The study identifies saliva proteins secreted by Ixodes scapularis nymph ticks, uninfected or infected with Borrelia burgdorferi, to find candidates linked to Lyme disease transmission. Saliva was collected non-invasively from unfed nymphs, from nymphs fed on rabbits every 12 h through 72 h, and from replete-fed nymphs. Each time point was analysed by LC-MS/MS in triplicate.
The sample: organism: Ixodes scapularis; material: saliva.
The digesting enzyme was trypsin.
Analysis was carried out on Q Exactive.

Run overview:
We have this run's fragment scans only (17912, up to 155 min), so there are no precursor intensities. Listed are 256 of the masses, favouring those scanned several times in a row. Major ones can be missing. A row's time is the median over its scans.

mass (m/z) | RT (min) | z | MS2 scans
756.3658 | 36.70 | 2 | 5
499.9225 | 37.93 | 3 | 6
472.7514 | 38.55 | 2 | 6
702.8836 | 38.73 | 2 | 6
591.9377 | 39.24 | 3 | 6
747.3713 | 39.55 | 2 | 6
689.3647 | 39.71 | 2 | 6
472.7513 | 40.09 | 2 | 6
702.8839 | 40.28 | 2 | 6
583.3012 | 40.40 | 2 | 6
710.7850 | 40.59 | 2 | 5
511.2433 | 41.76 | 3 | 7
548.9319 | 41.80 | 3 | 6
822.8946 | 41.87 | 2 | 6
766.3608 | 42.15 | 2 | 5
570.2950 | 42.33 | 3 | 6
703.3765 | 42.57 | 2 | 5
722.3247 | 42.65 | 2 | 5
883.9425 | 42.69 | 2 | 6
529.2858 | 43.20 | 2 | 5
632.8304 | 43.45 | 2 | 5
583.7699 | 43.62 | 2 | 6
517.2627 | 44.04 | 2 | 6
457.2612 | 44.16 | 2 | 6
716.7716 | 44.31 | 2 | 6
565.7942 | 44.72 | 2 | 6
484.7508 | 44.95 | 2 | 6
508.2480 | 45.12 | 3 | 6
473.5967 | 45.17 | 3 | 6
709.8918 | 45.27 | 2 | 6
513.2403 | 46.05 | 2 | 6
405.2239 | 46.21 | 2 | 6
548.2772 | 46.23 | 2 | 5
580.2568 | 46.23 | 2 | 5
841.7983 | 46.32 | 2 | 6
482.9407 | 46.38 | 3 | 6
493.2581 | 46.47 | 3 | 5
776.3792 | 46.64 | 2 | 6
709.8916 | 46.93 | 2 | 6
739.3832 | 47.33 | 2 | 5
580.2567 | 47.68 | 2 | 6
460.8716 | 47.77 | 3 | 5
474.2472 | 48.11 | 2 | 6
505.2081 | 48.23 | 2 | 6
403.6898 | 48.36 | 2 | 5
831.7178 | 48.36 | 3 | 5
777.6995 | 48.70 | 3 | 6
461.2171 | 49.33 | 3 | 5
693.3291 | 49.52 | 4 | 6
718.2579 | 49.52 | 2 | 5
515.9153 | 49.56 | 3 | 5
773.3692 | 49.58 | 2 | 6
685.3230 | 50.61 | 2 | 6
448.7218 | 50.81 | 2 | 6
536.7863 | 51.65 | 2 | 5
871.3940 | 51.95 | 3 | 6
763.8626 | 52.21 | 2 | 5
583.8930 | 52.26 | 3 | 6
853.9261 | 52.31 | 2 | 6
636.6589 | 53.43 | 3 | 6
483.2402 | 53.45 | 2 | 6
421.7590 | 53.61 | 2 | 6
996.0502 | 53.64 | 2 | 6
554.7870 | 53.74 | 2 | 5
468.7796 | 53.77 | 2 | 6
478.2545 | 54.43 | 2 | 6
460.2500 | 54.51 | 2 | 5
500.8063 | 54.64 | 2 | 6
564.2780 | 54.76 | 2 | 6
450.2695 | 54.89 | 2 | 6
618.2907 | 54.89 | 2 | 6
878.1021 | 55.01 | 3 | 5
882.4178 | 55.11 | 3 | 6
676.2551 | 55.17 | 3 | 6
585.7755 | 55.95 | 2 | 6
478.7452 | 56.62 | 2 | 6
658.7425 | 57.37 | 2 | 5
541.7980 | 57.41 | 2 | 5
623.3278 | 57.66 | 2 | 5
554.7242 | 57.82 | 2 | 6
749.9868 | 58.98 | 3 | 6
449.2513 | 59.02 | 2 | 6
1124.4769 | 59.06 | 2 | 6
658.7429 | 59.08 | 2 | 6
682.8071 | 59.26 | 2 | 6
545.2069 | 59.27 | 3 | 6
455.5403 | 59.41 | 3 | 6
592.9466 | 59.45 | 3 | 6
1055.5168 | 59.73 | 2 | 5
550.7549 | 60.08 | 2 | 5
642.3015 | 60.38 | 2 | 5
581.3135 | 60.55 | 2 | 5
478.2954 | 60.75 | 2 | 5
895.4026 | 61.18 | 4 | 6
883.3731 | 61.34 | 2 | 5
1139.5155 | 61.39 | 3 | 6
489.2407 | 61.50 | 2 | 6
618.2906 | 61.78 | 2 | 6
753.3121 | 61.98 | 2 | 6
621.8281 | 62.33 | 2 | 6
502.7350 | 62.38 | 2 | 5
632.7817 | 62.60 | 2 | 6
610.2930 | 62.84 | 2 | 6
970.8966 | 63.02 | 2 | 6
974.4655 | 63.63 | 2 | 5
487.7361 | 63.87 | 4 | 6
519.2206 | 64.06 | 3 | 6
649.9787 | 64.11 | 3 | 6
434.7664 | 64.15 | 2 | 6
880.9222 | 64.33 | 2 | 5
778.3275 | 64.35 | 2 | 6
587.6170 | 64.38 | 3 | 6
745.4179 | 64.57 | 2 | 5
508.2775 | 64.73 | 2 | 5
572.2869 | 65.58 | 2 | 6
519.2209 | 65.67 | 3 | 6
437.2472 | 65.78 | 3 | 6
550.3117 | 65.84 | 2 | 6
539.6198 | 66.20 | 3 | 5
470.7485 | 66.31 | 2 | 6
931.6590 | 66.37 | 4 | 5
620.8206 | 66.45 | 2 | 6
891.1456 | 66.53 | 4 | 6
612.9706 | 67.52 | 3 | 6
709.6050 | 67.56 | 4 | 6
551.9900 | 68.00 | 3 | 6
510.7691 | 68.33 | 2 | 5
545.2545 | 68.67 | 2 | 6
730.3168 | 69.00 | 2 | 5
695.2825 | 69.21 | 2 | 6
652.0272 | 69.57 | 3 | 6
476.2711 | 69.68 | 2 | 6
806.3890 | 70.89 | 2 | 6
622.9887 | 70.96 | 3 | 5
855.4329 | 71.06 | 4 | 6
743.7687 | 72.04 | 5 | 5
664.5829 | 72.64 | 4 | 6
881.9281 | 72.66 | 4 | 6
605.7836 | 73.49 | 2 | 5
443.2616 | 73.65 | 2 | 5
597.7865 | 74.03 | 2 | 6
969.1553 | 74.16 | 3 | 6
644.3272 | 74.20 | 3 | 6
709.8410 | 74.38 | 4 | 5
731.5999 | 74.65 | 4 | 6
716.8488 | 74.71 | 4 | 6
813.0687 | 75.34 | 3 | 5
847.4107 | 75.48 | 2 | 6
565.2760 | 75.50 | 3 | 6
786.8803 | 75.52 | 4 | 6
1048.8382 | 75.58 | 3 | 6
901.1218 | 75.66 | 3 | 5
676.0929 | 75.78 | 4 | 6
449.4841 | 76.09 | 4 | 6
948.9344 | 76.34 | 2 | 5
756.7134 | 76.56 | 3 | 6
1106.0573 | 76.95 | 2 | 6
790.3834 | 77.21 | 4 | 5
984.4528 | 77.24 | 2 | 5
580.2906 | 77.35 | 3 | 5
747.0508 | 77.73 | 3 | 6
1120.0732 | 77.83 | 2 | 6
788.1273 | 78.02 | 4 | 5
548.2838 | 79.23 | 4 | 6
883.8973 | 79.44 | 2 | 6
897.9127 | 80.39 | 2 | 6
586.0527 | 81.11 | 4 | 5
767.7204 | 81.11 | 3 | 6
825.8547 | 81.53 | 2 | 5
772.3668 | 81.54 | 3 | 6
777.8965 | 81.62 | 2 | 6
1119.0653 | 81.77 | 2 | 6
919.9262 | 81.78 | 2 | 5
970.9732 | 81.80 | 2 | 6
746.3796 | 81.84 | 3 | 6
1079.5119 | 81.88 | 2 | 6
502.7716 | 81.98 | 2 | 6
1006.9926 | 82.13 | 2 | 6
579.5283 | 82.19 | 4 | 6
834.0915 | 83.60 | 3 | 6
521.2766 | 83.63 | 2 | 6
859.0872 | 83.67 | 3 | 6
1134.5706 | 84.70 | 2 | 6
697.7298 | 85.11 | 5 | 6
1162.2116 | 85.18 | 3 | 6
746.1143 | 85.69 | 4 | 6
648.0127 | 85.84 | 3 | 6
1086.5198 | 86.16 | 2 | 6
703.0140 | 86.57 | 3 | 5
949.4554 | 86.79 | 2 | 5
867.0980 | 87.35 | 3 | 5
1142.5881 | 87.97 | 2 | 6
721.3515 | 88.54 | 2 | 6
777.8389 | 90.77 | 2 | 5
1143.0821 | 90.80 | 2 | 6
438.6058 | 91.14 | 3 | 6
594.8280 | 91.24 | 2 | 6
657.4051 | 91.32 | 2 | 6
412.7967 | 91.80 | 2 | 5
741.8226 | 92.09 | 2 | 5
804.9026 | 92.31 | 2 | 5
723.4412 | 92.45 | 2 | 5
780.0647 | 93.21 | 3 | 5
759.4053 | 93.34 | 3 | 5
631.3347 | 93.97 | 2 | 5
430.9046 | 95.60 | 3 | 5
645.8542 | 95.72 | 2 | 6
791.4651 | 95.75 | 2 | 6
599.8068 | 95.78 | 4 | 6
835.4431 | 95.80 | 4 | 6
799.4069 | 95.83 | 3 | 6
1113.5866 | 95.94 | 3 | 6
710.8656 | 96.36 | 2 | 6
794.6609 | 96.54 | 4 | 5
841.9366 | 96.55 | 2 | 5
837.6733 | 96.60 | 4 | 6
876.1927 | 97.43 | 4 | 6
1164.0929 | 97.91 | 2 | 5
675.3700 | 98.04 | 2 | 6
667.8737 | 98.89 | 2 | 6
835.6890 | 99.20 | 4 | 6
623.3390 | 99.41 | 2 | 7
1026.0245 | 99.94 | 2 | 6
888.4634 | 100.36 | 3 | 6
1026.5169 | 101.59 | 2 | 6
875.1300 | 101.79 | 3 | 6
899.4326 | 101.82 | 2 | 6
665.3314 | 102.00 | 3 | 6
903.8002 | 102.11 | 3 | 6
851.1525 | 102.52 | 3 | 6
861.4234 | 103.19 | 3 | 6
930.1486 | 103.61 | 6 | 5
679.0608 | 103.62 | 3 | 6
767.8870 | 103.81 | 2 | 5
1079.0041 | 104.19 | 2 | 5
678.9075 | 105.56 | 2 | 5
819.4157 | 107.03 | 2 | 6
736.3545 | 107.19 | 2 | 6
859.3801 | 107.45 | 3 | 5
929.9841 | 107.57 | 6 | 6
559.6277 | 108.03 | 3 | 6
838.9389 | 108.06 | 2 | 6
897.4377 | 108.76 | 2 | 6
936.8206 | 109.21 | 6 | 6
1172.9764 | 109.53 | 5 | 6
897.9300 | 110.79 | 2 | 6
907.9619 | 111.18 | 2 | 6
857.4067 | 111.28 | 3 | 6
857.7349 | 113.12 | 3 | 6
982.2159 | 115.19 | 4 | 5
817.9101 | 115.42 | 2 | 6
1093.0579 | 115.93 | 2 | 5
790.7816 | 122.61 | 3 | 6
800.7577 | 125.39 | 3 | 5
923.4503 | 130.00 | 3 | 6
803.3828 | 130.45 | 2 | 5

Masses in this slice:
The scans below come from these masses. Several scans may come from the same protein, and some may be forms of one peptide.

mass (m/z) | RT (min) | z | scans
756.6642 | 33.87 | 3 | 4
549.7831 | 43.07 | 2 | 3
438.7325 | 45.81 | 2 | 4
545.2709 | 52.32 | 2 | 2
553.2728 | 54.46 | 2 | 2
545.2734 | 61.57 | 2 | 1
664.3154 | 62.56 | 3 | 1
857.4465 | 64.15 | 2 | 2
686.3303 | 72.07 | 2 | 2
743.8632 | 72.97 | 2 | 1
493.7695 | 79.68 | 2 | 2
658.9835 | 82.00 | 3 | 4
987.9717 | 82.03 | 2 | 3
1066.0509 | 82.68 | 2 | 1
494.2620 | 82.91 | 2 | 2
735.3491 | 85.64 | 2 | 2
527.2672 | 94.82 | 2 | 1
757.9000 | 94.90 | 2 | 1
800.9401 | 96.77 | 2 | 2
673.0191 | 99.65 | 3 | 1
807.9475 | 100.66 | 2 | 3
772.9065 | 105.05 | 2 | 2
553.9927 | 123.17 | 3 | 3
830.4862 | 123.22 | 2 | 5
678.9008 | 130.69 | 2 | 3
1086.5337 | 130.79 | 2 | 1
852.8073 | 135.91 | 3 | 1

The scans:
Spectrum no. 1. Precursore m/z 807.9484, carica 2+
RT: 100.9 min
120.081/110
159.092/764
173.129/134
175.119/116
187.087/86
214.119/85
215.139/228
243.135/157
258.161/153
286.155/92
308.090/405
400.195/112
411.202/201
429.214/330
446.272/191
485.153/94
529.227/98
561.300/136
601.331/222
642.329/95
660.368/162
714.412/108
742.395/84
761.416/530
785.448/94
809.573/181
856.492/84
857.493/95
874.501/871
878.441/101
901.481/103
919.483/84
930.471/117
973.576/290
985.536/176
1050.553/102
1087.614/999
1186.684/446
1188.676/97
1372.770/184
Fragment matches:
  175.119 y1
  446.272 y4
  561.300 y5
  660.368 y6
  761.416 y7
  874.501 y8
  973.576 y9
  1087.614 y10
  1186.684 y11
  1372.770 y12
  243.135 b2
  429.214 b3
  642.329 b5
  856.492 y8-H2O
  411.202 b3-H2O
  215.139 a2
  214.119 VN internal
  258.161 WV-CO internal
  286.155 WV internal
  159.092 Imm-W
Suggested sequence: EIWVNVLTVDSIAR (confident)

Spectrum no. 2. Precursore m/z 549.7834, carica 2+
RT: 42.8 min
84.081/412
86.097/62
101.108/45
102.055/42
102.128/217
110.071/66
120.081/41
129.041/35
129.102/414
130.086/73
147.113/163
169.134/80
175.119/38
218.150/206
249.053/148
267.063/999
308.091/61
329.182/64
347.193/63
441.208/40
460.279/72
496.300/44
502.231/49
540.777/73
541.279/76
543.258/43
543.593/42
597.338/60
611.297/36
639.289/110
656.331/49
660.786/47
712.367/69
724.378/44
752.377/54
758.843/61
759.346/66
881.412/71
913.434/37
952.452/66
Fragment matches:
  147.113 y1
  218.150 y2
  347.193 y3
  460.279 y4
  597.338 y5
  712.367 y6
  502.231 b4
  639.289 b5
  752.377 b6
  881.412 b7
  441.208 b7^2
  952.452 b8
  129.102 y1-H2O
  130.086 y1-NH3
  329.182 y3-H2O
  611.297 a5
  724.378 a6
  540.777 precursor-H2O^2
  541.279 precursor-NH3^2
  84.081 Imm-K-NH3
  86.097 Imm-L/I
  101.108 Imm-K
  102.055 Imm-E
  110.071 Imm-H
  120.081 Imm-F
Suggested sequence: (pyro)-QFKDHIEAK (confident)

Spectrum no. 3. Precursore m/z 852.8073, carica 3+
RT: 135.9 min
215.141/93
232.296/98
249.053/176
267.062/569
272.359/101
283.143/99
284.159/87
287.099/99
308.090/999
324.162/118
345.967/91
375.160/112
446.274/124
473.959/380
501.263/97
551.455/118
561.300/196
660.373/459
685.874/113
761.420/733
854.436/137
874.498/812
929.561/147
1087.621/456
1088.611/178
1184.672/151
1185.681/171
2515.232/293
Compared with scan 1, the neutral mass is about 941.52 Da heavier. Recurring here: that scan's y4, y5, y6, y7, y8 and y10. Moved by the same mass: scan 1's b2 to 1184.672 (b11 here).
Fragment matches:
  446.274 y4
  561.300 y5
  660.373 y6
  761.420 y7
  874.498 y8
  1087.621 y10
  287.099 b3
  1184.672 b11
  685.874 b12^2
  215.141 TL internal
  1185.681 b11 13C
Suggested sequence: GDNILSTLKEIWVNVLTVDSIAR (probable)

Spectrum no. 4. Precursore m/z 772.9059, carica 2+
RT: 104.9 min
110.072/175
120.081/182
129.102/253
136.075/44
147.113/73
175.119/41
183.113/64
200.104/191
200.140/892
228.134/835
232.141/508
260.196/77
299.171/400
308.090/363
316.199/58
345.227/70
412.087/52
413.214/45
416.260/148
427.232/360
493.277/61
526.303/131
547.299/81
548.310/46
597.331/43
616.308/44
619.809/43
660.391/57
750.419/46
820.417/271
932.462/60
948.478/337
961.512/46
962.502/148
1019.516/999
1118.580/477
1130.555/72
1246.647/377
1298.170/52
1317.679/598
Fragment matches:
  175.119 y1
  232.141 y2
  345.227 y3
  416.260 y4
  547.299 y5
  660.391 y6
  820.417 y7
  948.478 y8
  1019.516 y9
  1118.580 y10
  1246.647 y11
  1317.679 y12
  228.134 b2
  299.171 b3
  427.232 b4
  526.303 b5
  597.331 b6
  200.140 a2
  200.104 AQ internal
Suggested sequence: NIAQVAQC(cam)LMAIGR (confident)

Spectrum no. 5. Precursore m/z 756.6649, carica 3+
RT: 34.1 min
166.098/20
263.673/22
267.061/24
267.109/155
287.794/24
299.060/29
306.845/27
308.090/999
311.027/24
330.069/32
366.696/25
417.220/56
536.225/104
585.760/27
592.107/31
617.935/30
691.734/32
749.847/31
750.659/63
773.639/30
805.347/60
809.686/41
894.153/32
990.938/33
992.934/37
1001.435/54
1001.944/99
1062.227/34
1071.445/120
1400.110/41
Fragment matches:
  417.220 y4
  805.347 y8
  1071.445 y10
  536.225 y10^2
  585.760 y11^2
  749.847 y15^2
  1001.435 y20^2
  267.109 b2
  992.934 y20-NH3^2
  750.659 precursor-H2O^3
  1001.944 y20^2 13C
Suggested sequence: HETTGEDGAVTVHEESGDGQGR (probable)

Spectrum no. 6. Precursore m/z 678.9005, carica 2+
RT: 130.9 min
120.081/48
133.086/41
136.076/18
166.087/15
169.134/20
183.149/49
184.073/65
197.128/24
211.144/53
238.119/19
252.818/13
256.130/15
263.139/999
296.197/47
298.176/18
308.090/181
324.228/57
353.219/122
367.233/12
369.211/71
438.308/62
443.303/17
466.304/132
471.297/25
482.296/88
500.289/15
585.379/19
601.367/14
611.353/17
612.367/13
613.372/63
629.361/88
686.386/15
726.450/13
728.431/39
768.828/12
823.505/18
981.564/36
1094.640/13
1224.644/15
Fragment matches:
  166.087 y1
  263.139 y2
  728.431 y7
  256.130 b3
  369.211 b4
  482.296 b5
  629.361 b6
  981.564 b10
  1094.640 b11
  238.119 b3-H2O
  611.353 b6-H2O
  601.367 a6
  169.134 PV-CO internal
  183.149 PL-CO internal
  197.128 PV internal
  211.144 PL internal
  296.197 PVV internal
  298.176 SPL internal
  324.228 PLL internal
  353.219 PVVG internal
  367.233 VGIP internal
  466.304 PVVGI internal
  471.297 PLLF internal
  120.081 Imm-F
Suggested sequence: ASPLLFPVVGIPF (confident)

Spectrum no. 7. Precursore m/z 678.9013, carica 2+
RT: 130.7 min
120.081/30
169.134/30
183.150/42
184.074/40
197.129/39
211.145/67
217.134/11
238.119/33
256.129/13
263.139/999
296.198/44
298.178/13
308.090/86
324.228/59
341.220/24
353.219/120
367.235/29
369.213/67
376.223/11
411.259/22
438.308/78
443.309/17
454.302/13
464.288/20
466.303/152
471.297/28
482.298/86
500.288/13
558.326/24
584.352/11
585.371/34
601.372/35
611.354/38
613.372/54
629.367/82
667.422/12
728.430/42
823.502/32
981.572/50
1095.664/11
Same precursor as scan 6 and at about the same time. The peaks in common include that scan's b3, b4, b5, b6, b10, y2 and y7.
Fragment matches:
  263.139 y2
  376.223 y3
  728.430 y7
  256.129 b3
  369.213 b4
  482.298 b5
  629.367 b6
  981.572 b10
  238.119 b3-H2O
  464.288 b5-H2O
  611.354 b6-H2O
  341.220 a4
  454.302 a5
  601.372 a6
  169.134 PV-CO internal
  183.150 PL-CO internal
  197.129 PV internal
  211.145 PL internal
  296.198 PVV internal
  298.178 SPL internal
  324.228 PLL internal
  353.219 PVVG internal
  367.235 VGIP internal
  411.259 SPLL internal
  466.303 PVVGI internal
  471.297 PLLF internal
  667.422 PLLFPV internal
  120.081 Imm-F
Suggested sequence: ASPLLFPVVGIPF (confident)

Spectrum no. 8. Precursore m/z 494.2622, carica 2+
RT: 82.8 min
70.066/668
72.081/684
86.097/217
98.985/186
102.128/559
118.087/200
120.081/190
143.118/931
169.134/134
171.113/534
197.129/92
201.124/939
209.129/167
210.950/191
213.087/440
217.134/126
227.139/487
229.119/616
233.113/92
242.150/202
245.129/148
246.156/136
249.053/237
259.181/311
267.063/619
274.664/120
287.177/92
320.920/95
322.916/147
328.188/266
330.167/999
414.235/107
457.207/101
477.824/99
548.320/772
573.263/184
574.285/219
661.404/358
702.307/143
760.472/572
Fragment matches:
  118.087 y1
  233.113 y2
  330.167 y3
  574.285 y5
  171.113 b2
  242.150 b3
  414.235 b5
  143.118 a2
  457.207 PFPD internal
  70.066 Imm-P
  72.081 Imm-V
  120.081 Imm-F
Suggested sequence: AVAATPFPDV (confident)

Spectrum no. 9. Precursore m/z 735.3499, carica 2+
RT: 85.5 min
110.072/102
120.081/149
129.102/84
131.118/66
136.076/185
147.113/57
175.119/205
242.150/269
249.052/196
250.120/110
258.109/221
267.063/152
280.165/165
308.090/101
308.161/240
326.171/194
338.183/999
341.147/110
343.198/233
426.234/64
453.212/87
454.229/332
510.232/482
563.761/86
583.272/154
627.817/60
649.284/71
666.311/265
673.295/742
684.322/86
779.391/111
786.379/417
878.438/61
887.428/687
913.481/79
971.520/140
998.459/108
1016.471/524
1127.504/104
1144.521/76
Fragment matches:
  175.119 y1
  338.183 y2
  453.212 y3
  510.232 y4
  673.295 y5
  786.379 y6
  887.428 y7
  1016.471 y8
  1144.521 y9
  326.171 b3
  454.229 b4
  583.272 b5
  684.322 b6
  998.459 y8-H2O
  1127.504 y9-NH3
  563.761 y9-H2O^2
  308.161 b3-H2O
  666.311 b6-H2O
  779.391 b7-H2O
  426.234 a4
  242.150 LQ internal
  258.109 QE internal
  343.198 TLQ internal
  136.076 Imm-Y
Suggested sequence: (pyro)-QTLQETLYGDYR (confident)

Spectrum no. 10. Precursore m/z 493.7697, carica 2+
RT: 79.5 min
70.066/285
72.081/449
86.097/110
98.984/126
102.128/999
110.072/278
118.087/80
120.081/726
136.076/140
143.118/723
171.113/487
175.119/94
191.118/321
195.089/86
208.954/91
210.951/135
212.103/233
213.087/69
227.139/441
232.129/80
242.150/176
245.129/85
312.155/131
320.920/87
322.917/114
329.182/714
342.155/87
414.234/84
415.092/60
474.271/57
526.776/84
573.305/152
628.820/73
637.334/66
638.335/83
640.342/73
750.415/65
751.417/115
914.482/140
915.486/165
Fragment matches:
  118.087 y1
  232.129 y2
  329.182 y3
  573.305 y5
  171.113 b2
  242.150 b3
  414.234 b5
  312.155 y3-NH3
  640.342 b7-H2O
  143.118 a2
  212.103 PN internal
  245.129 PF internal
  70.066 Imm-P
  72.081 Imm-V
  120.081 Imm-F
Suggested sequence: AVAATPFPNV (confident)

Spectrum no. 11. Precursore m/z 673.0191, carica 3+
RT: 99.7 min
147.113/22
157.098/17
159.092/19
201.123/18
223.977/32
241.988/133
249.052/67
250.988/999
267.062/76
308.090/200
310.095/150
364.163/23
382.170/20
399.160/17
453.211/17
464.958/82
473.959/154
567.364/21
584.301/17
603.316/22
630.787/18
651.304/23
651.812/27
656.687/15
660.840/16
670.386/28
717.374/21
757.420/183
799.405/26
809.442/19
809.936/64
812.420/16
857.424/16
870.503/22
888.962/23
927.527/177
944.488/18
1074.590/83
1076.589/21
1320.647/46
Fragment matches:
  147.113 y1
  670.386 y6
  757.420 y7
  870.503 y8
  927.527 y9
  1074.590 y10
  603.316 y11^2
  1320.647 y12
  660.840 y12^2
  717.374 y13^2
  809.442 y15^2
  584.301 b7
  812.420 b9
  382.170 b5-H2O
  453.211 b6-H2O
  399.160 SSSH internal
Suggested sequence: SGPSAALLDMFGISSSHIVK (confident)

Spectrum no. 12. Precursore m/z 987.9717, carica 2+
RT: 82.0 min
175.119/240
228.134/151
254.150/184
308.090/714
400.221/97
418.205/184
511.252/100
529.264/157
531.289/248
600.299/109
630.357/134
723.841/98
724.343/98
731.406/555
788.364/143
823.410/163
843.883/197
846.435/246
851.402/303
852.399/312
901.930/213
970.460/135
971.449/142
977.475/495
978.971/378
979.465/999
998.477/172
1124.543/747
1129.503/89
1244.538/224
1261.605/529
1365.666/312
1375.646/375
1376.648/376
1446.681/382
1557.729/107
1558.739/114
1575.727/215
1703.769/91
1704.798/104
Fragment matches:
  175.119 y1
  418.205 y3
  531.289 y4
  630.357 y5
  731.406 y6
  846.435 y7
  977.475 y8
  1124.543 y9
  1261.605 y10
  1375.646 y11
  1446.681 y12
  723.841 y12^2
  1575.727 y13
  788.364 y13^2
  1703.769 y14
  852.399 y14^2
  901.930 y15^2
  400.221 b4
  529.264 b5
  600.299 b6
  851.402 b8
  998.477 b9
  1129.503 b10
  1244.538 b11
  1557.729 b14
  843.883 y14-NH3^2
  254.150 b3-H2O
  511.252 b5-H2O
  823.410 a8
  978.971 precursor-H2O^2
  979.465 precursor-NH3^2
  228.134 VQ internal
  724.343 y12^2 13C
  1376.648 y11 13C
  1558.739 b14 13C
Suggested sequence: ATVQEANHFMDTVLNER (confident)

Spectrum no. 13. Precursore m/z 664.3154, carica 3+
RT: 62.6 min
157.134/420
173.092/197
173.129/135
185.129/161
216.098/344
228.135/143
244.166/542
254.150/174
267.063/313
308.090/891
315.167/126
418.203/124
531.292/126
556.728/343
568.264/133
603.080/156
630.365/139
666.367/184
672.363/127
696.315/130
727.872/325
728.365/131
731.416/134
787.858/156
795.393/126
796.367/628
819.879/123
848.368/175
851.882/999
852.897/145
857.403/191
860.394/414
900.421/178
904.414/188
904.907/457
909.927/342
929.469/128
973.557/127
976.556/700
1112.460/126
Against scan 12, the neutral mass is about 16.00 Da heavier. Shared peaks include scan 12's y3, y4, y5 and y6. Shifted by that mass, divided by the ion's charge: that scan's y13^2 to 796.367, y14^2 to 860.394, y15^2 to 909.927.
Fragment matches:
  418.203 y3
  531.292 y4
  630.365 y5
  731.416 y6
  696.315 y11^2
  796.367 y13^2
  860.394 y14^2
  909.927 y15^2
  173.092 b2
  929.469 y8-CH4SO
  787.858 y13-NH3^2
  851.882 y14-NH3^2
  254.150 b3-H2O
  244.166 a3
Suggested sequence: ATVQEANHFM(ox)DTVLNER (confident)

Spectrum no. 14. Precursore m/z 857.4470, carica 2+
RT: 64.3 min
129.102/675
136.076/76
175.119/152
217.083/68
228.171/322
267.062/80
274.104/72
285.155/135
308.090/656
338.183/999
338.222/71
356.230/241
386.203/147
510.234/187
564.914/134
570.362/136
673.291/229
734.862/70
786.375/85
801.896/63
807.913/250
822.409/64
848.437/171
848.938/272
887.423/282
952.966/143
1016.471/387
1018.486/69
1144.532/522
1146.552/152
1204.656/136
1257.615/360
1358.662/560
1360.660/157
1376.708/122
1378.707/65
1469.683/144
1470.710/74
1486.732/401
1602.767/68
Compared with scan 9, the neutral mass is about 244.19 Da heavier. Shared peaks include scan 9's y1, y2, y4, y5, y6, y7, y8 and y9. Moved by the same mass: scan 9's b3 to 570.362 (b5 here).
Fragment matches:
  175.119 y1
  338.183 y2
  510.234 y4
  673.291 y5
  786.375 y6
  887.423 y7
  1016.471 y8
  1144.532 y9
  1257.615 y10
  1358.662 y11
  1486.732 y12
  807.913 y13^2
  228.171 b2
  356.230 b3
  570.362 b5
  1204.656 b10
  1376.708 b12
  1469.683 y12-NH3
  734.862 y12-H2O^2
  338.222 b3-H2O
  848.437 precursor-H2O^2
  848.938 precursor-NH3^2
  136.076 Imm-Y
Suggested sequence: VKQTLQETLYGDYR (confident)

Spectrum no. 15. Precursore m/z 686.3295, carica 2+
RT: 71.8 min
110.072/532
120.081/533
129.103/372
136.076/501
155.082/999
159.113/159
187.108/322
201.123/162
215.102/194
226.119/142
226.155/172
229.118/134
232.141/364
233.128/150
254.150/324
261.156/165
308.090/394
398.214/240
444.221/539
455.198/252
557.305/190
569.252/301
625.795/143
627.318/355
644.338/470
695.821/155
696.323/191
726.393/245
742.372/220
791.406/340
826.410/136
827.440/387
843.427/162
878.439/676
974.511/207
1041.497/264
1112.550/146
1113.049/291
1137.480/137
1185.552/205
Fragment matches:
  232.141 y2
  444.221 y4
  557.305 y5
  644.338 y6
  791.406 y7
  878.439 y8
  1041.497 y9
  1185.552 y11
  187.108 b2
  226.119 b3-H2O
  159.113 a2
  201.123 SL internal
  120.081 Imm-F
  136.076 Imm-Y
Suggested sequence: VSGSYSFSLPDGR (confident)

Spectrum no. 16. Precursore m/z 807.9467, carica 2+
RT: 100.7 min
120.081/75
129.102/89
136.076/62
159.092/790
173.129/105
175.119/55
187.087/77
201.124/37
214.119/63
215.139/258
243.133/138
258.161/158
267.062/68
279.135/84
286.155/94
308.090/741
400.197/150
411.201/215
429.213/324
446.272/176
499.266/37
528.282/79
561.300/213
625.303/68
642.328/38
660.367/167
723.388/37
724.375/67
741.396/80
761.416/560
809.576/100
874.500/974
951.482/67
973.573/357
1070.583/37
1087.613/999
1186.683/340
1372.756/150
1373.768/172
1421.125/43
Same precursor as scan 1 and at about the same time. The peaks in common include that scan's y5, y6, y7, y8, y9, y10, y11 and y12.
Fragment matches:
  175.119 y1
  446.272 y4
  561.300 y5
  660.367 y6
  761.416 y7
  874.500 y8
  973.573 y9
  1087.613 y10
  1186.683 y11
  1372.756 y12
  243.133 b2
  429.213 b3
  528.282 b4
  642.328 b5
  741.396 b6
  1070.583 y10-NH3
  411.201 b3-H2O
  625.303 b5-NH3
  723.388 b6-H2O
  724.375 b6-NH3
  215.139 a2
  173.129 TV-CO internal
  201.124 TV internal
  214.119 VN internal
  258.161 WV-CO internal
  286.155 WV internal
  400.197 WVN internal
  499.266 WVNV internal
  159.092 Imm-W
  1373.768 y12 13C
Suggested sequence: EIWVNVLTVDSIAR (confident)

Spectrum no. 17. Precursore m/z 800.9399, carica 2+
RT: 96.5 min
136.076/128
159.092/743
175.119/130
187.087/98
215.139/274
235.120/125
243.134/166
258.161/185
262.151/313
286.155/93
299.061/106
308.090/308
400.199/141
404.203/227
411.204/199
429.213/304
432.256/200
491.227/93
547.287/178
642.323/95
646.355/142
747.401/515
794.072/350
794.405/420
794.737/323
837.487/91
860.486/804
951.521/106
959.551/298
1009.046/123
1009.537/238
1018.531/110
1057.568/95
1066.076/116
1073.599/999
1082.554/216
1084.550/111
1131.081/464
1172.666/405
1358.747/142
Fragment matches:
  175.119 y1
  432.256 y4
  547.287 y5
  646.355 y6
  747.401 y7
  860.486 y8
  959.551 y9
  1073.599 y10
  1172.666 y11
  1358.747 y12
  243.134 b2
  429.213 b3
  642.323 b5
  411.204 b3-H2O
  215.139 a2
  258.161 WV-CO internal
  286.155 WV internal
  400.199 WVN internal
  159.092 Imm-W
Suggested sequence: EIWVNVLTVDSVAR (confident)

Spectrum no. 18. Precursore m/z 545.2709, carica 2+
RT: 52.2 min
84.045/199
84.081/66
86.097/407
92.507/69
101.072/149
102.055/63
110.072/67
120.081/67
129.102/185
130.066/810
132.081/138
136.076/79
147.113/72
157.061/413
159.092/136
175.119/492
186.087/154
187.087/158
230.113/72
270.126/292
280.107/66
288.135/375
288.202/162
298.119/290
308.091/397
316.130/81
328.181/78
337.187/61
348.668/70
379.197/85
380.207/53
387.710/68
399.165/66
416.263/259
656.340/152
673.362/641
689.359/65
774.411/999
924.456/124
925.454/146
Fragment matches:
  175.119 y1
  288.202 y2
  416.263 y3
  673.362 y5
  337.187 y5^2
  774.411 y6
  387.710 y6^2
  316.130 b2
  656.340 y5-NH3
  328.181 y5-H2O^2
  379.197 y6-NH3^2
  298.119 b2-H2O
  399.165 b3-H2O
  102.055 a1
  288.135 a2
  230.113 TQ internal
  84.045 Imm-E-H2O
  86.097 Imm-L/I
  101.072 Imm-Q
  159.092 Imm-W
Suggested sequence: EWTQEQLR (confident)

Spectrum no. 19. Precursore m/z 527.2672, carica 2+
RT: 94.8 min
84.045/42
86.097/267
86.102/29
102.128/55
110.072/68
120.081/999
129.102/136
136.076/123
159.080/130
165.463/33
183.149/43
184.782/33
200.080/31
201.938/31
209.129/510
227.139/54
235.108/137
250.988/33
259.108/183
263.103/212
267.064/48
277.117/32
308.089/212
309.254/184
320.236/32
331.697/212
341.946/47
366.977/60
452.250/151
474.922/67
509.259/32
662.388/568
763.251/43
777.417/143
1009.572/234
Fragment matches:
  452.250 y4
  662.388 y6
  331.697 y6^2
  777.417 y7
  277.117 b2
  129.102 y1-H2O
  259.108 b2-H2O
  235.108 SF internal
  263.103 FD internal
  86.097 Imm-L/I
  120.081 Imm-F
Suggested sequence: (ac)-SFDPISFAK (probable)

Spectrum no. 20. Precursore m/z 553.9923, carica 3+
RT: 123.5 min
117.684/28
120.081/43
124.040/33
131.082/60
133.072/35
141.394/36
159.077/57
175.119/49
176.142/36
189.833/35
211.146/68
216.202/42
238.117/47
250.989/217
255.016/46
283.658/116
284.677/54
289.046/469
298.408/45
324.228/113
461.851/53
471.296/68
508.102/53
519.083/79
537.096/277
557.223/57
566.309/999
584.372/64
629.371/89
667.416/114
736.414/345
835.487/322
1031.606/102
Relative to scan 7, this peptide measures about 303.17 Da heavier. Shared peaks include scan 7's b6. Moved by the same mass: scan 7's y2 to 566.309 (y4 here), y7 to 1031.606 (y9 here).
Fragment matches:
  175.119 y1
  566.309 y4
  283.658 y4^2
  736.414 y6
  835.487 y7
  1031.606 y9
  159.077 b2
  629.371 b6
  238.117 b3-H2O
  131.082 a2
  211.146 PL internal
  324.228 PLL internal
  471.296 PLLF internal
  667.416 PLLFPV internal
  120.081 Imm-F
Suggested sequence: ASPLLFPVVGIPFFR (probable)

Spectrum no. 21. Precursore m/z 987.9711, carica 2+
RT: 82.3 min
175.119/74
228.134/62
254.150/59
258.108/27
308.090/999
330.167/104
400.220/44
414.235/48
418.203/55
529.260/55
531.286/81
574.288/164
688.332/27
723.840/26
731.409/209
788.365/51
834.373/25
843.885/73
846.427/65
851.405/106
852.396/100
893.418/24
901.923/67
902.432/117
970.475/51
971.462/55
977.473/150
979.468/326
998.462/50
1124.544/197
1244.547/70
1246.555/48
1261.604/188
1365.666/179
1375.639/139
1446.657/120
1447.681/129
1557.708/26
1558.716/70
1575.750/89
The same precursor as scan 12 and at about the same time. The peaks in common include scan 12's y10, y11, y12, y12^2, y13, y13^2, y14^2 and y15^2.
Fragment matches:
  175.119 y1
  418.203 y3
  531.286 y4
  731.409 y6
  846.427 y7
  977.473 y8
  1124.544 y9
  1261.604 y10
  1375.639 y11
  688.332 y11^2
  1446.657 y12
  723.840 y12^2
  1575.750 y13
  788.365 y13^2
  852.396 y14^2
  901.923 y15^2
  400.220 b4
  529.260 b5
  851.405 b8
  998.462 b9
  1244.547 b11
  1557.708 b14
  1558.716 y13-NH3
  843.885 y14-NH3^2
  893.418 y15-NH3^2
  254.150 b3-H2O
  834.373 b8-NH3
  970.475 a9
  979.468 precursor-NH3^2
  228.134 VQ internal
  258.108 QE internal
  902.432 y15^2 13C
Suggested sequence: ATVQEANHFMDTVLNER (confident)

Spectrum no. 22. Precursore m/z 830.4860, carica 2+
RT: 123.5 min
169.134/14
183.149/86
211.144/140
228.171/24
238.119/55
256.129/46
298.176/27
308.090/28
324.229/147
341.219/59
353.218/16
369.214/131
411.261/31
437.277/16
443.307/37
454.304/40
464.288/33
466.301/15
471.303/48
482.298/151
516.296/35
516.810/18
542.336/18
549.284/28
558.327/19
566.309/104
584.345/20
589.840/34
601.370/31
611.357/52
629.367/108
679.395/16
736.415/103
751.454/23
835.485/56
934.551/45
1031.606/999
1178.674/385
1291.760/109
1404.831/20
Same neutral mass as scan 20, in a different charge state and at about the same time. The peaks in common include that scan's b6, y4, y6, y7 and y9.
Fragment matches:
  566.309 y4
  679.395 y5
  736.415 y6
  835.485 y7
  934.551 y8
  1031.606 y9
  1178.674 y10
  589.840 y10^2
  1291.760 y11
  1404.831 y12
  751.454 y13^2
  256.129 b3
  369.214 b4
  482.298 b5
  629.367 b6
  549.284 y4-NH3
  238.119 b3-H2O
  464.288 b5-H2O
  611.357 b6-H2O
  341.219 a4
  454.304 a5
  601.370 a6
  183.149 PL-CO internal
  211.144 PL internal
  298.176 SPL internal
  324.229 PLL internal
  353.218 PVVG internal
  411.261 SPLL internal
  466.301 PVVGI internal
Suggested sequence: ASPLLFPVVGIPFFR (confident)

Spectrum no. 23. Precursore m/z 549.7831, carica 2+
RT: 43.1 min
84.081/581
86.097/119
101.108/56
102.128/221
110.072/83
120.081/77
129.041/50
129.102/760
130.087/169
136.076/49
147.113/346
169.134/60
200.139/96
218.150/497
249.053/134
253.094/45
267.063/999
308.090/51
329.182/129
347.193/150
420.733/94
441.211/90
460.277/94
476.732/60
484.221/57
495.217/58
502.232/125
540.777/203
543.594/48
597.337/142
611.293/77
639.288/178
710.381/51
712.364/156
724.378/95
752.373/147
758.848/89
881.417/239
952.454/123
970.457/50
Same precursor as scan 2 and at about the same time. Shared peaks include that scan's b7^2, b8, y1, y2, y3, y4, y5 and y6.
Fragment matches:
  147.113 y1
  218.150 y2
  347.193 y3
  460.277 y4
  597.337 y5
  712.364 y6
  420.733 y7^2
  502.232 b4
  639.288 b5
  752.373 b6
  881.417 b7
  441.211 b7^2
  952.454 b8
  476.732 b8^2
  129.102 y1-H2O
  130.087 y1-NH3
  200.139 y2-H2O
  329.182 y3-H2O
  484.221 b4-H2O
  611.293 a5
  724.378 a6
  540.777 precursor-H2O^2
  253.094 DH internal
  495.217 DHIE internal
  84.081 Imm-K-NH3
  86.097 Imm-L/I
  101.108 Imm-K
  110.072 Imm-H
  120.081 Imm-F
Suggested sequence: (pyro)-QFKDHIEAK (confident)

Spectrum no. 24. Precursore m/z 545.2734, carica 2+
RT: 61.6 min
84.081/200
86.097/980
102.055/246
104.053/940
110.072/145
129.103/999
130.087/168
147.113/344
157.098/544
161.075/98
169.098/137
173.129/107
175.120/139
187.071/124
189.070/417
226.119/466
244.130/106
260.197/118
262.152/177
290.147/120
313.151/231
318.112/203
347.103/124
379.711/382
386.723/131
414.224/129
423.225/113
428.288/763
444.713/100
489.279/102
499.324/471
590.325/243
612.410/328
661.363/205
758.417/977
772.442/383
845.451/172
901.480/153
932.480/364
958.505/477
Fragment matches:
  147.113 y1
  260.197 y2
  428.288 y4
  499.324 y5
  612.410 y6
  772.442 y7
  386.723 y7^2
  901.480 y8
  958.505 y9
  189.070 b2
  318.112 b3
  129.103 y1-H2O
  130.087 y1-NH3
  161.075 a2
  169.098 AP internal
  187.071 GE internal
  347.103 GEC(cam) internal
  84.081 Imm-K-NH3
  86.097 Imm-L/I
  102.055 Imm-E
  104.053 Imm-M
Suggested sequence: MGEC(cam)LAPALK (confident)

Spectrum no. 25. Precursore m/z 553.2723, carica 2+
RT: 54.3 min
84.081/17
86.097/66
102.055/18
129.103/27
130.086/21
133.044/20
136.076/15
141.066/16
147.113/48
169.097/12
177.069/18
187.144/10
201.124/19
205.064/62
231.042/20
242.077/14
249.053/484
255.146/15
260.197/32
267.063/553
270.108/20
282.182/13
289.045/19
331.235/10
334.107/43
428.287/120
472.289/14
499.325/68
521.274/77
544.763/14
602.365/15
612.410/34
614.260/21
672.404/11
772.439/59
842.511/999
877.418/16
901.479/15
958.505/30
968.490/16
Against scan 24, the neutral mass is about 16.00 Da heavier. The peaks in common include that scan's y1, y2, y4, y5, y6, y7, y8 and y9. Moved by the same mass: scan 24's b2 to 205.064, b3 to 334.107.
Fragment matches:
  147.113 y1
  260.197 y2
  331.235 y3
  428.287 y4
  499.325 y5
  612.410 y6
  772.439 y7
  901.479 y8
  958.505 y9
  205.064 b2
  334.107 b3
  129.103 y1-H2O
  130.086 y1-NH3
  141.066 b2-CH4SO
  270.108 b3-CH4SO
  614.260 b6-CH4SO
  177.069 a2
  521.274 precursor-CH4SO^2
  544.763 precursor-NH3^2
  282.182 LAP internal
  84.081 Imm-K-NH3
  86.097 Imm-L/I
  102.055 Imm-E
  133.044 Imm-C(cam)
Suggested sequence: M(ox)GEC(cam)LAPALK (confident)

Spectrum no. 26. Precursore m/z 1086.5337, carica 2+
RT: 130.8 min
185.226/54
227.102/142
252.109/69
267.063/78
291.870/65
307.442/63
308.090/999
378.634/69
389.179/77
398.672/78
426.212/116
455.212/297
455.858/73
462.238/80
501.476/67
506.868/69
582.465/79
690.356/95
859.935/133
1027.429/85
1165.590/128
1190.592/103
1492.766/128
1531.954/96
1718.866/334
Fragment matches:
  462.238 y3
  690.356 y5
  1165.590 y9
  1492.766 y12
  1718.866 y14
  859.935 y14^2
  455.212 PEID internal
Suggested sequence: (pyro)-QWGVPEIDVFQTVDLWEK (probable)

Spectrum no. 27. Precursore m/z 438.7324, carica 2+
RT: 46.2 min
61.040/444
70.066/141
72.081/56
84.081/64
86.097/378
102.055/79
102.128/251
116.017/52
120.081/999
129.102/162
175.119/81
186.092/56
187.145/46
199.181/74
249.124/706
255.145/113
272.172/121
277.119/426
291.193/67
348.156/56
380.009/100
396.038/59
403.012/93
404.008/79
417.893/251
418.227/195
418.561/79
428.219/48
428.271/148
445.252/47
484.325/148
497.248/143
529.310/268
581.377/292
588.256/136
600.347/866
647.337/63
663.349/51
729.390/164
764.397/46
Fragment matches:
  175.119 y1
  272.172 y2
  529.310 y5
  600.347 y6
  729.390 y7
  277.119 b2
  348.156 b3
  255.145 y2-NH3
  249.124 a2
  70.066 Imm-P
  72.081 Imm-V
  102.055 Imm-E
  120.081 Imm-F
Suggested sequence: FEATGVPR (confident)

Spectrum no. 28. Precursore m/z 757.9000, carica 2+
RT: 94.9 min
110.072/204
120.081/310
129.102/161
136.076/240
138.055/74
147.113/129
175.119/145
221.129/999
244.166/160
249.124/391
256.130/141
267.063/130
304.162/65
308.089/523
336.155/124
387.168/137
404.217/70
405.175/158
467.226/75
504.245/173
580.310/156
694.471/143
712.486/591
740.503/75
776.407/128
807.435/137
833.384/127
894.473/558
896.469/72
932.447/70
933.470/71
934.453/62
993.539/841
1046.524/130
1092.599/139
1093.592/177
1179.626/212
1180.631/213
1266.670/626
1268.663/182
Fragment matches:
  175.119 y1
  304.162 y2
  467.226 y3
  580.310 y4
  807.435 y6
  404.217 y6^2
  894.473 y7
  993.539 y8
  1092.599 y9
  1179.626 y10
  1266.670 y11
  249.124 b2
  336.155 b3
  405.175 b4-H2O
  504.245 b5-H2O
  221.129 a2
  120.081 Imm-F
  136.076 Imm-Y
  1180.631 y10 13C
Suggested sequence: TFSSVVSNILYER (confident)

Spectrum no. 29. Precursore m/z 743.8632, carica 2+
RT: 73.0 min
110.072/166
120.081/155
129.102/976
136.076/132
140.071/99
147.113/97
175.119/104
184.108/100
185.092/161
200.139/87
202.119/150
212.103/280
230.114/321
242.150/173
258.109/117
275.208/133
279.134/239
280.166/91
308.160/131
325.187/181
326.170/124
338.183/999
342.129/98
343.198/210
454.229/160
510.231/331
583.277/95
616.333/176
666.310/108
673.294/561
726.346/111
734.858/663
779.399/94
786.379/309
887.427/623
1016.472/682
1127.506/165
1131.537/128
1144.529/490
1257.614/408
Compared with scan 9, this peptide measures about 17.03 Da heavier. Shared peaks include that scan's y1, y2, y4, y5, y6, y7, y8 and y9. Shifted by that mass: that scan's b3 to 343.198.
Fragment matches:
  175.119 y1
  338.183 y2
  510.231 y4
  673.294 y5
  786.379 y6
  887.427 y7
  1016.472 y8
  1144.529 y9
  1257.614 y10
  230.114 b2
  343.198 b3
  1127.506 y9-NH3
  212.103 b2-H2O
  325.187 b3-H2O
  326.170 b3-NH3
  454.229 b4-NH3
  583.277 b5-NH3
  1131.537 b10-H2O
  202.119 a2
  734.858 precursor-H2O^2
  242.150 LQ internal
  258.109 QE internal
  136.076 Imm-Y
Suggested sequence: QTLQETLYGDYR (confident)

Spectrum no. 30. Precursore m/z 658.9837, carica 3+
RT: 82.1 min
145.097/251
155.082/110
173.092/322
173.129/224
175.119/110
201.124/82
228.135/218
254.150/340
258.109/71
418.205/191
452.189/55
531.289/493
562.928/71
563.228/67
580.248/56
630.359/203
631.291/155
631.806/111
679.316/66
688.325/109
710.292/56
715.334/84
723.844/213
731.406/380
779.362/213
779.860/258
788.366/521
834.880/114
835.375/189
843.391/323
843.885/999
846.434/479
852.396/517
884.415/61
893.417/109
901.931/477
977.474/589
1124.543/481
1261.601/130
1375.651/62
Same neutral mass as scan 12, at another charge and at about the same time. The peaks in common include scan 12's y8, y9, y10, y11, y12^2, y13^2, y14^2 and y15^2.
Fragment matches:
  175.119 y1
  418.205 y3
  531.289 y4
  630.359 y5
  731.406 y6
  846.434 y7
  977.474 y8
  1124.543 y9
  1261.601 y10
  1375.651 y11
  688.325 y11^2
  723.844 y12^2
  788.366 y13^2
  852.396 y14^2
  901.931 y15^2
  173.092 b2
  679.316 y11-H2O^2
  715.334 y12-NH3^2
  779.860 y13-NH3^2
  843.391 y14-H2O^2
  843.885 y14-NH3^2
  893.417 y15-NH3^2
  155.082 b2-H2O
  254.150 b3-H2O
  145.097 a2
  173.129 TV-CO internal
  201.124 TV internal
  228.135 VQ internal
  258.109 QE internal
  452.189 EANH internal
Suggested sequence: ATVQEANHFMDTVLNER (confident)

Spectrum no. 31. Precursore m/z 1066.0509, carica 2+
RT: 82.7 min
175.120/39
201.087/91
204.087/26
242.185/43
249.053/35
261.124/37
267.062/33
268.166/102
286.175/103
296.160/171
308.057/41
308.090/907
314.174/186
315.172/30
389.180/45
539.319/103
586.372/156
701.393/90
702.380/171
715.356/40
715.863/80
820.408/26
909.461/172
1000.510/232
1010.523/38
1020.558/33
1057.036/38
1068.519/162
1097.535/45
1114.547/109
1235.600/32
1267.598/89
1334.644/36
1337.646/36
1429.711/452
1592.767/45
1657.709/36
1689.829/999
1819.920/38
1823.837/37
Fragment matches:
  175.120 y1
  586.372 y5
  701.393 y6
  1000.510 y9
  1114.547 y10
  1429.711 y13
  715.356 y13^2
  1592.767 y14
  1689.829 y15
  909.461 y16^2
  201.087 b2
  314.174 b3
  539.319 b5
  702.380 b6
  715.863 b13^2
  1097.535 y10-NH3
  296.160 b3-H2O
  286.175 a3
  1057.036 precursor-H2O^2
  242.185 IK internal
  261.124 PY internal
Suggested sequence: (ac)-ASIKPYPAFNPSDDAQVLR (confident)

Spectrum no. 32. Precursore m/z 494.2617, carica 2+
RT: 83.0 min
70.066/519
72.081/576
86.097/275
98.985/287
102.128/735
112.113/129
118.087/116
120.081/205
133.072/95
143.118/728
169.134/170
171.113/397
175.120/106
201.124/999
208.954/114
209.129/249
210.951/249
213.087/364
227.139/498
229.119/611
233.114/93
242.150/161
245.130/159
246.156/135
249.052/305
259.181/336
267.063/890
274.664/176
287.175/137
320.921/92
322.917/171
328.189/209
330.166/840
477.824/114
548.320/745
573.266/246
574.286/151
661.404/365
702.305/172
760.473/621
The same precursor as scan 8 and at about the same time. The peaks in common include that scan's b2, b3, y1, y2, y3 and y5.
Fragment matches:
  118.087 y1
  233.114 y2
  330.166 y3
  574.286 y5
  171.113 b2
  242.150 b3
  143.118 a2
  70.066 Imm-P
  72.081 Imm-V
  120.081 Imm-F
Suggested sequence: AVAATPFPDV (confident)

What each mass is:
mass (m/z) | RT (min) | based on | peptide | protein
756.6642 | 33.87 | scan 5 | HETTGEDGAVTVHEESGDGQGR | Cuticle protein, putative (B7PA51)
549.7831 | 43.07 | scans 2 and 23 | (pyro)-QFKDHIEAK | a variant or close relative of Putative cytotoxin-like protein (A0A4D5RT89)
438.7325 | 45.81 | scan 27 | FEATGVPR | Putative cytotoxin-like protein (A0A4D5RT89)
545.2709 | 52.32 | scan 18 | EWTQEQLR | Putative muscle-specific protein 20-like isoform x2 (A0A4D5RXE5)
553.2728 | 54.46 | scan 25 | M(ox)GEC(cam)LAPALK | Putative cytotoxin-like protein (A0A4D5RT89)
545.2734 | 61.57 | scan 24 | MGEC(cam)LAPALK | Putative cytotoxin-like protein (A0A4D5RT89)
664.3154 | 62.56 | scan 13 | ATVQEANHFM(ox)DTVLNER | Putative cytotoxin-like protein (A0A4D5RT89)
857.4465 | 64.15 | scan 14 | VKQTLQETLYGDYR | Putative cytotoxin-like protein (A0A4D5RT89)
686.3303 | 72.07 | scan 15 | VSGSYSFSLPDGR | Cuticle protein, putative (B7PA51)
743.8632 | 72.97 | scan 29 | QTLQETLYGDYR | Putative cytotoxin-like protein (A0A4D5RT89)
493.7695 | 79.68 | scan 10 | AVAATPFPNV | a variant or close relative of Putative cytotoxin-like protein (A0A4D5RT89)
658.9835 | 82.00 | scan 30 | ATVQEANHFMDTVLNER | Putative cytotoxin-like protein (A0A4D5RT89)
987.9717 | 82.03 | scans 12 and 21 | ATVQEANHFMDTVLNER | Putative cytotoxin-like protein (A0A4D5RT89)
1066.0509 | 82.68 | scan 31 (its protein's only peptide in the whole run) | (ac)-ASIKPYPAFNPSDDAQVLR | Annexin (A0A4D5S1V7) (rests on one peptide)
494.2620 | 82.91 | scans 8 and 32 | AVAATPFPDV | Putative cytotoxin-like protein (A0A4D5RT89)
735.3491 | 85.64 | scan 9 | (pyro)-QTLQETLYGDYR | Putative cytotoxin-like protein (A0A4D5RT89)
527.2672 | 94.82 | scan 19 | (ac)-SFDPISFAK | ADP/ATP translocase (A0A4D5RMP6)
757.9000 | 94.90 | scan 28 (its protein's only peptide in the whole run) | TFSSVVSNILYER | 20S proteasome, regulatory subunit beta, putative (B7PUQ8) (rests on one peptide)
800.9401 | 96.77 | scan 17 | EIWVNVLTVDSVAR | a variant or close relative of Putative cytotoxin-like protein (A0A4D5RT89)
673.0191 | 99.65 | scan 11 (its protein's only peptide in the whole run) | SGPSAALLDMFGISSSHIVK | Transketolase (A0A4D5RYF5) (rests on one peptide)
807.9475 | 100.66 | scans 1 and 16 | EIWVNVLTVDSIAR | Putative cytotoxin-like protein (A0A4D5RT89)
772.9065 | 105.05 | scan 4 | NIAQVAQC(cam)LMAIGR | Putative muscle-specific protein 20-like isoform x2 (A0A4D5RXE5)
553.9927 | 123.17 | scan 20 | ASPLLFPVVGIPFFR | Putative cytotoxin-like protein (A0A4D5RT89)
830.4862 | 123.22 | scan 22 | ASPLLFPVVGIPFFR | Putative cytotoxin-like protein (A0A4D5RT89)
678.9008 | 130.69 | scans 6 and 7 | ASPLLFPVVGIPF | Putative cytotoxin-like protein (A0A4D5RT89)
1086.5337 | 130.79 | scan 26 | (pyro)-QWGVPEIDVFQTVDLWEK | Putative muscle-specific protein 20-like isoform x2 (A0A4D5RXE5)
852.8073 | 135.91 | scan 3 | GDNILSTLKEIWVNVLTVDSIAR | Putative cytotoxin-like protein (A0A4D5RT89)

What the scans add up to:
- Scans 1, 2, 3, 6, 7, 8, 9, 10, 12, 13, 14, 16, 17, 20, 21, 22, 23, 24, 25, 27, 29, 30 and 32: 13 peptides of Putative cytotoxin-like protein (A0A4D5RT89) or of its close relatives.
- Scans 4, 18 and 26: 3 peptides of Putative muscle-specific protein 20-like isoform x2 (A0A4D5RXE5). These scans cover residues 118-135, 137-150 and 174-181 of its 288 residues.
- Scans 5 and 15: 2 peptides of Cuticle protein, putative (IscW_ISCW017293, B7PA51). These scans cover residues 91-125 of its 190 residues.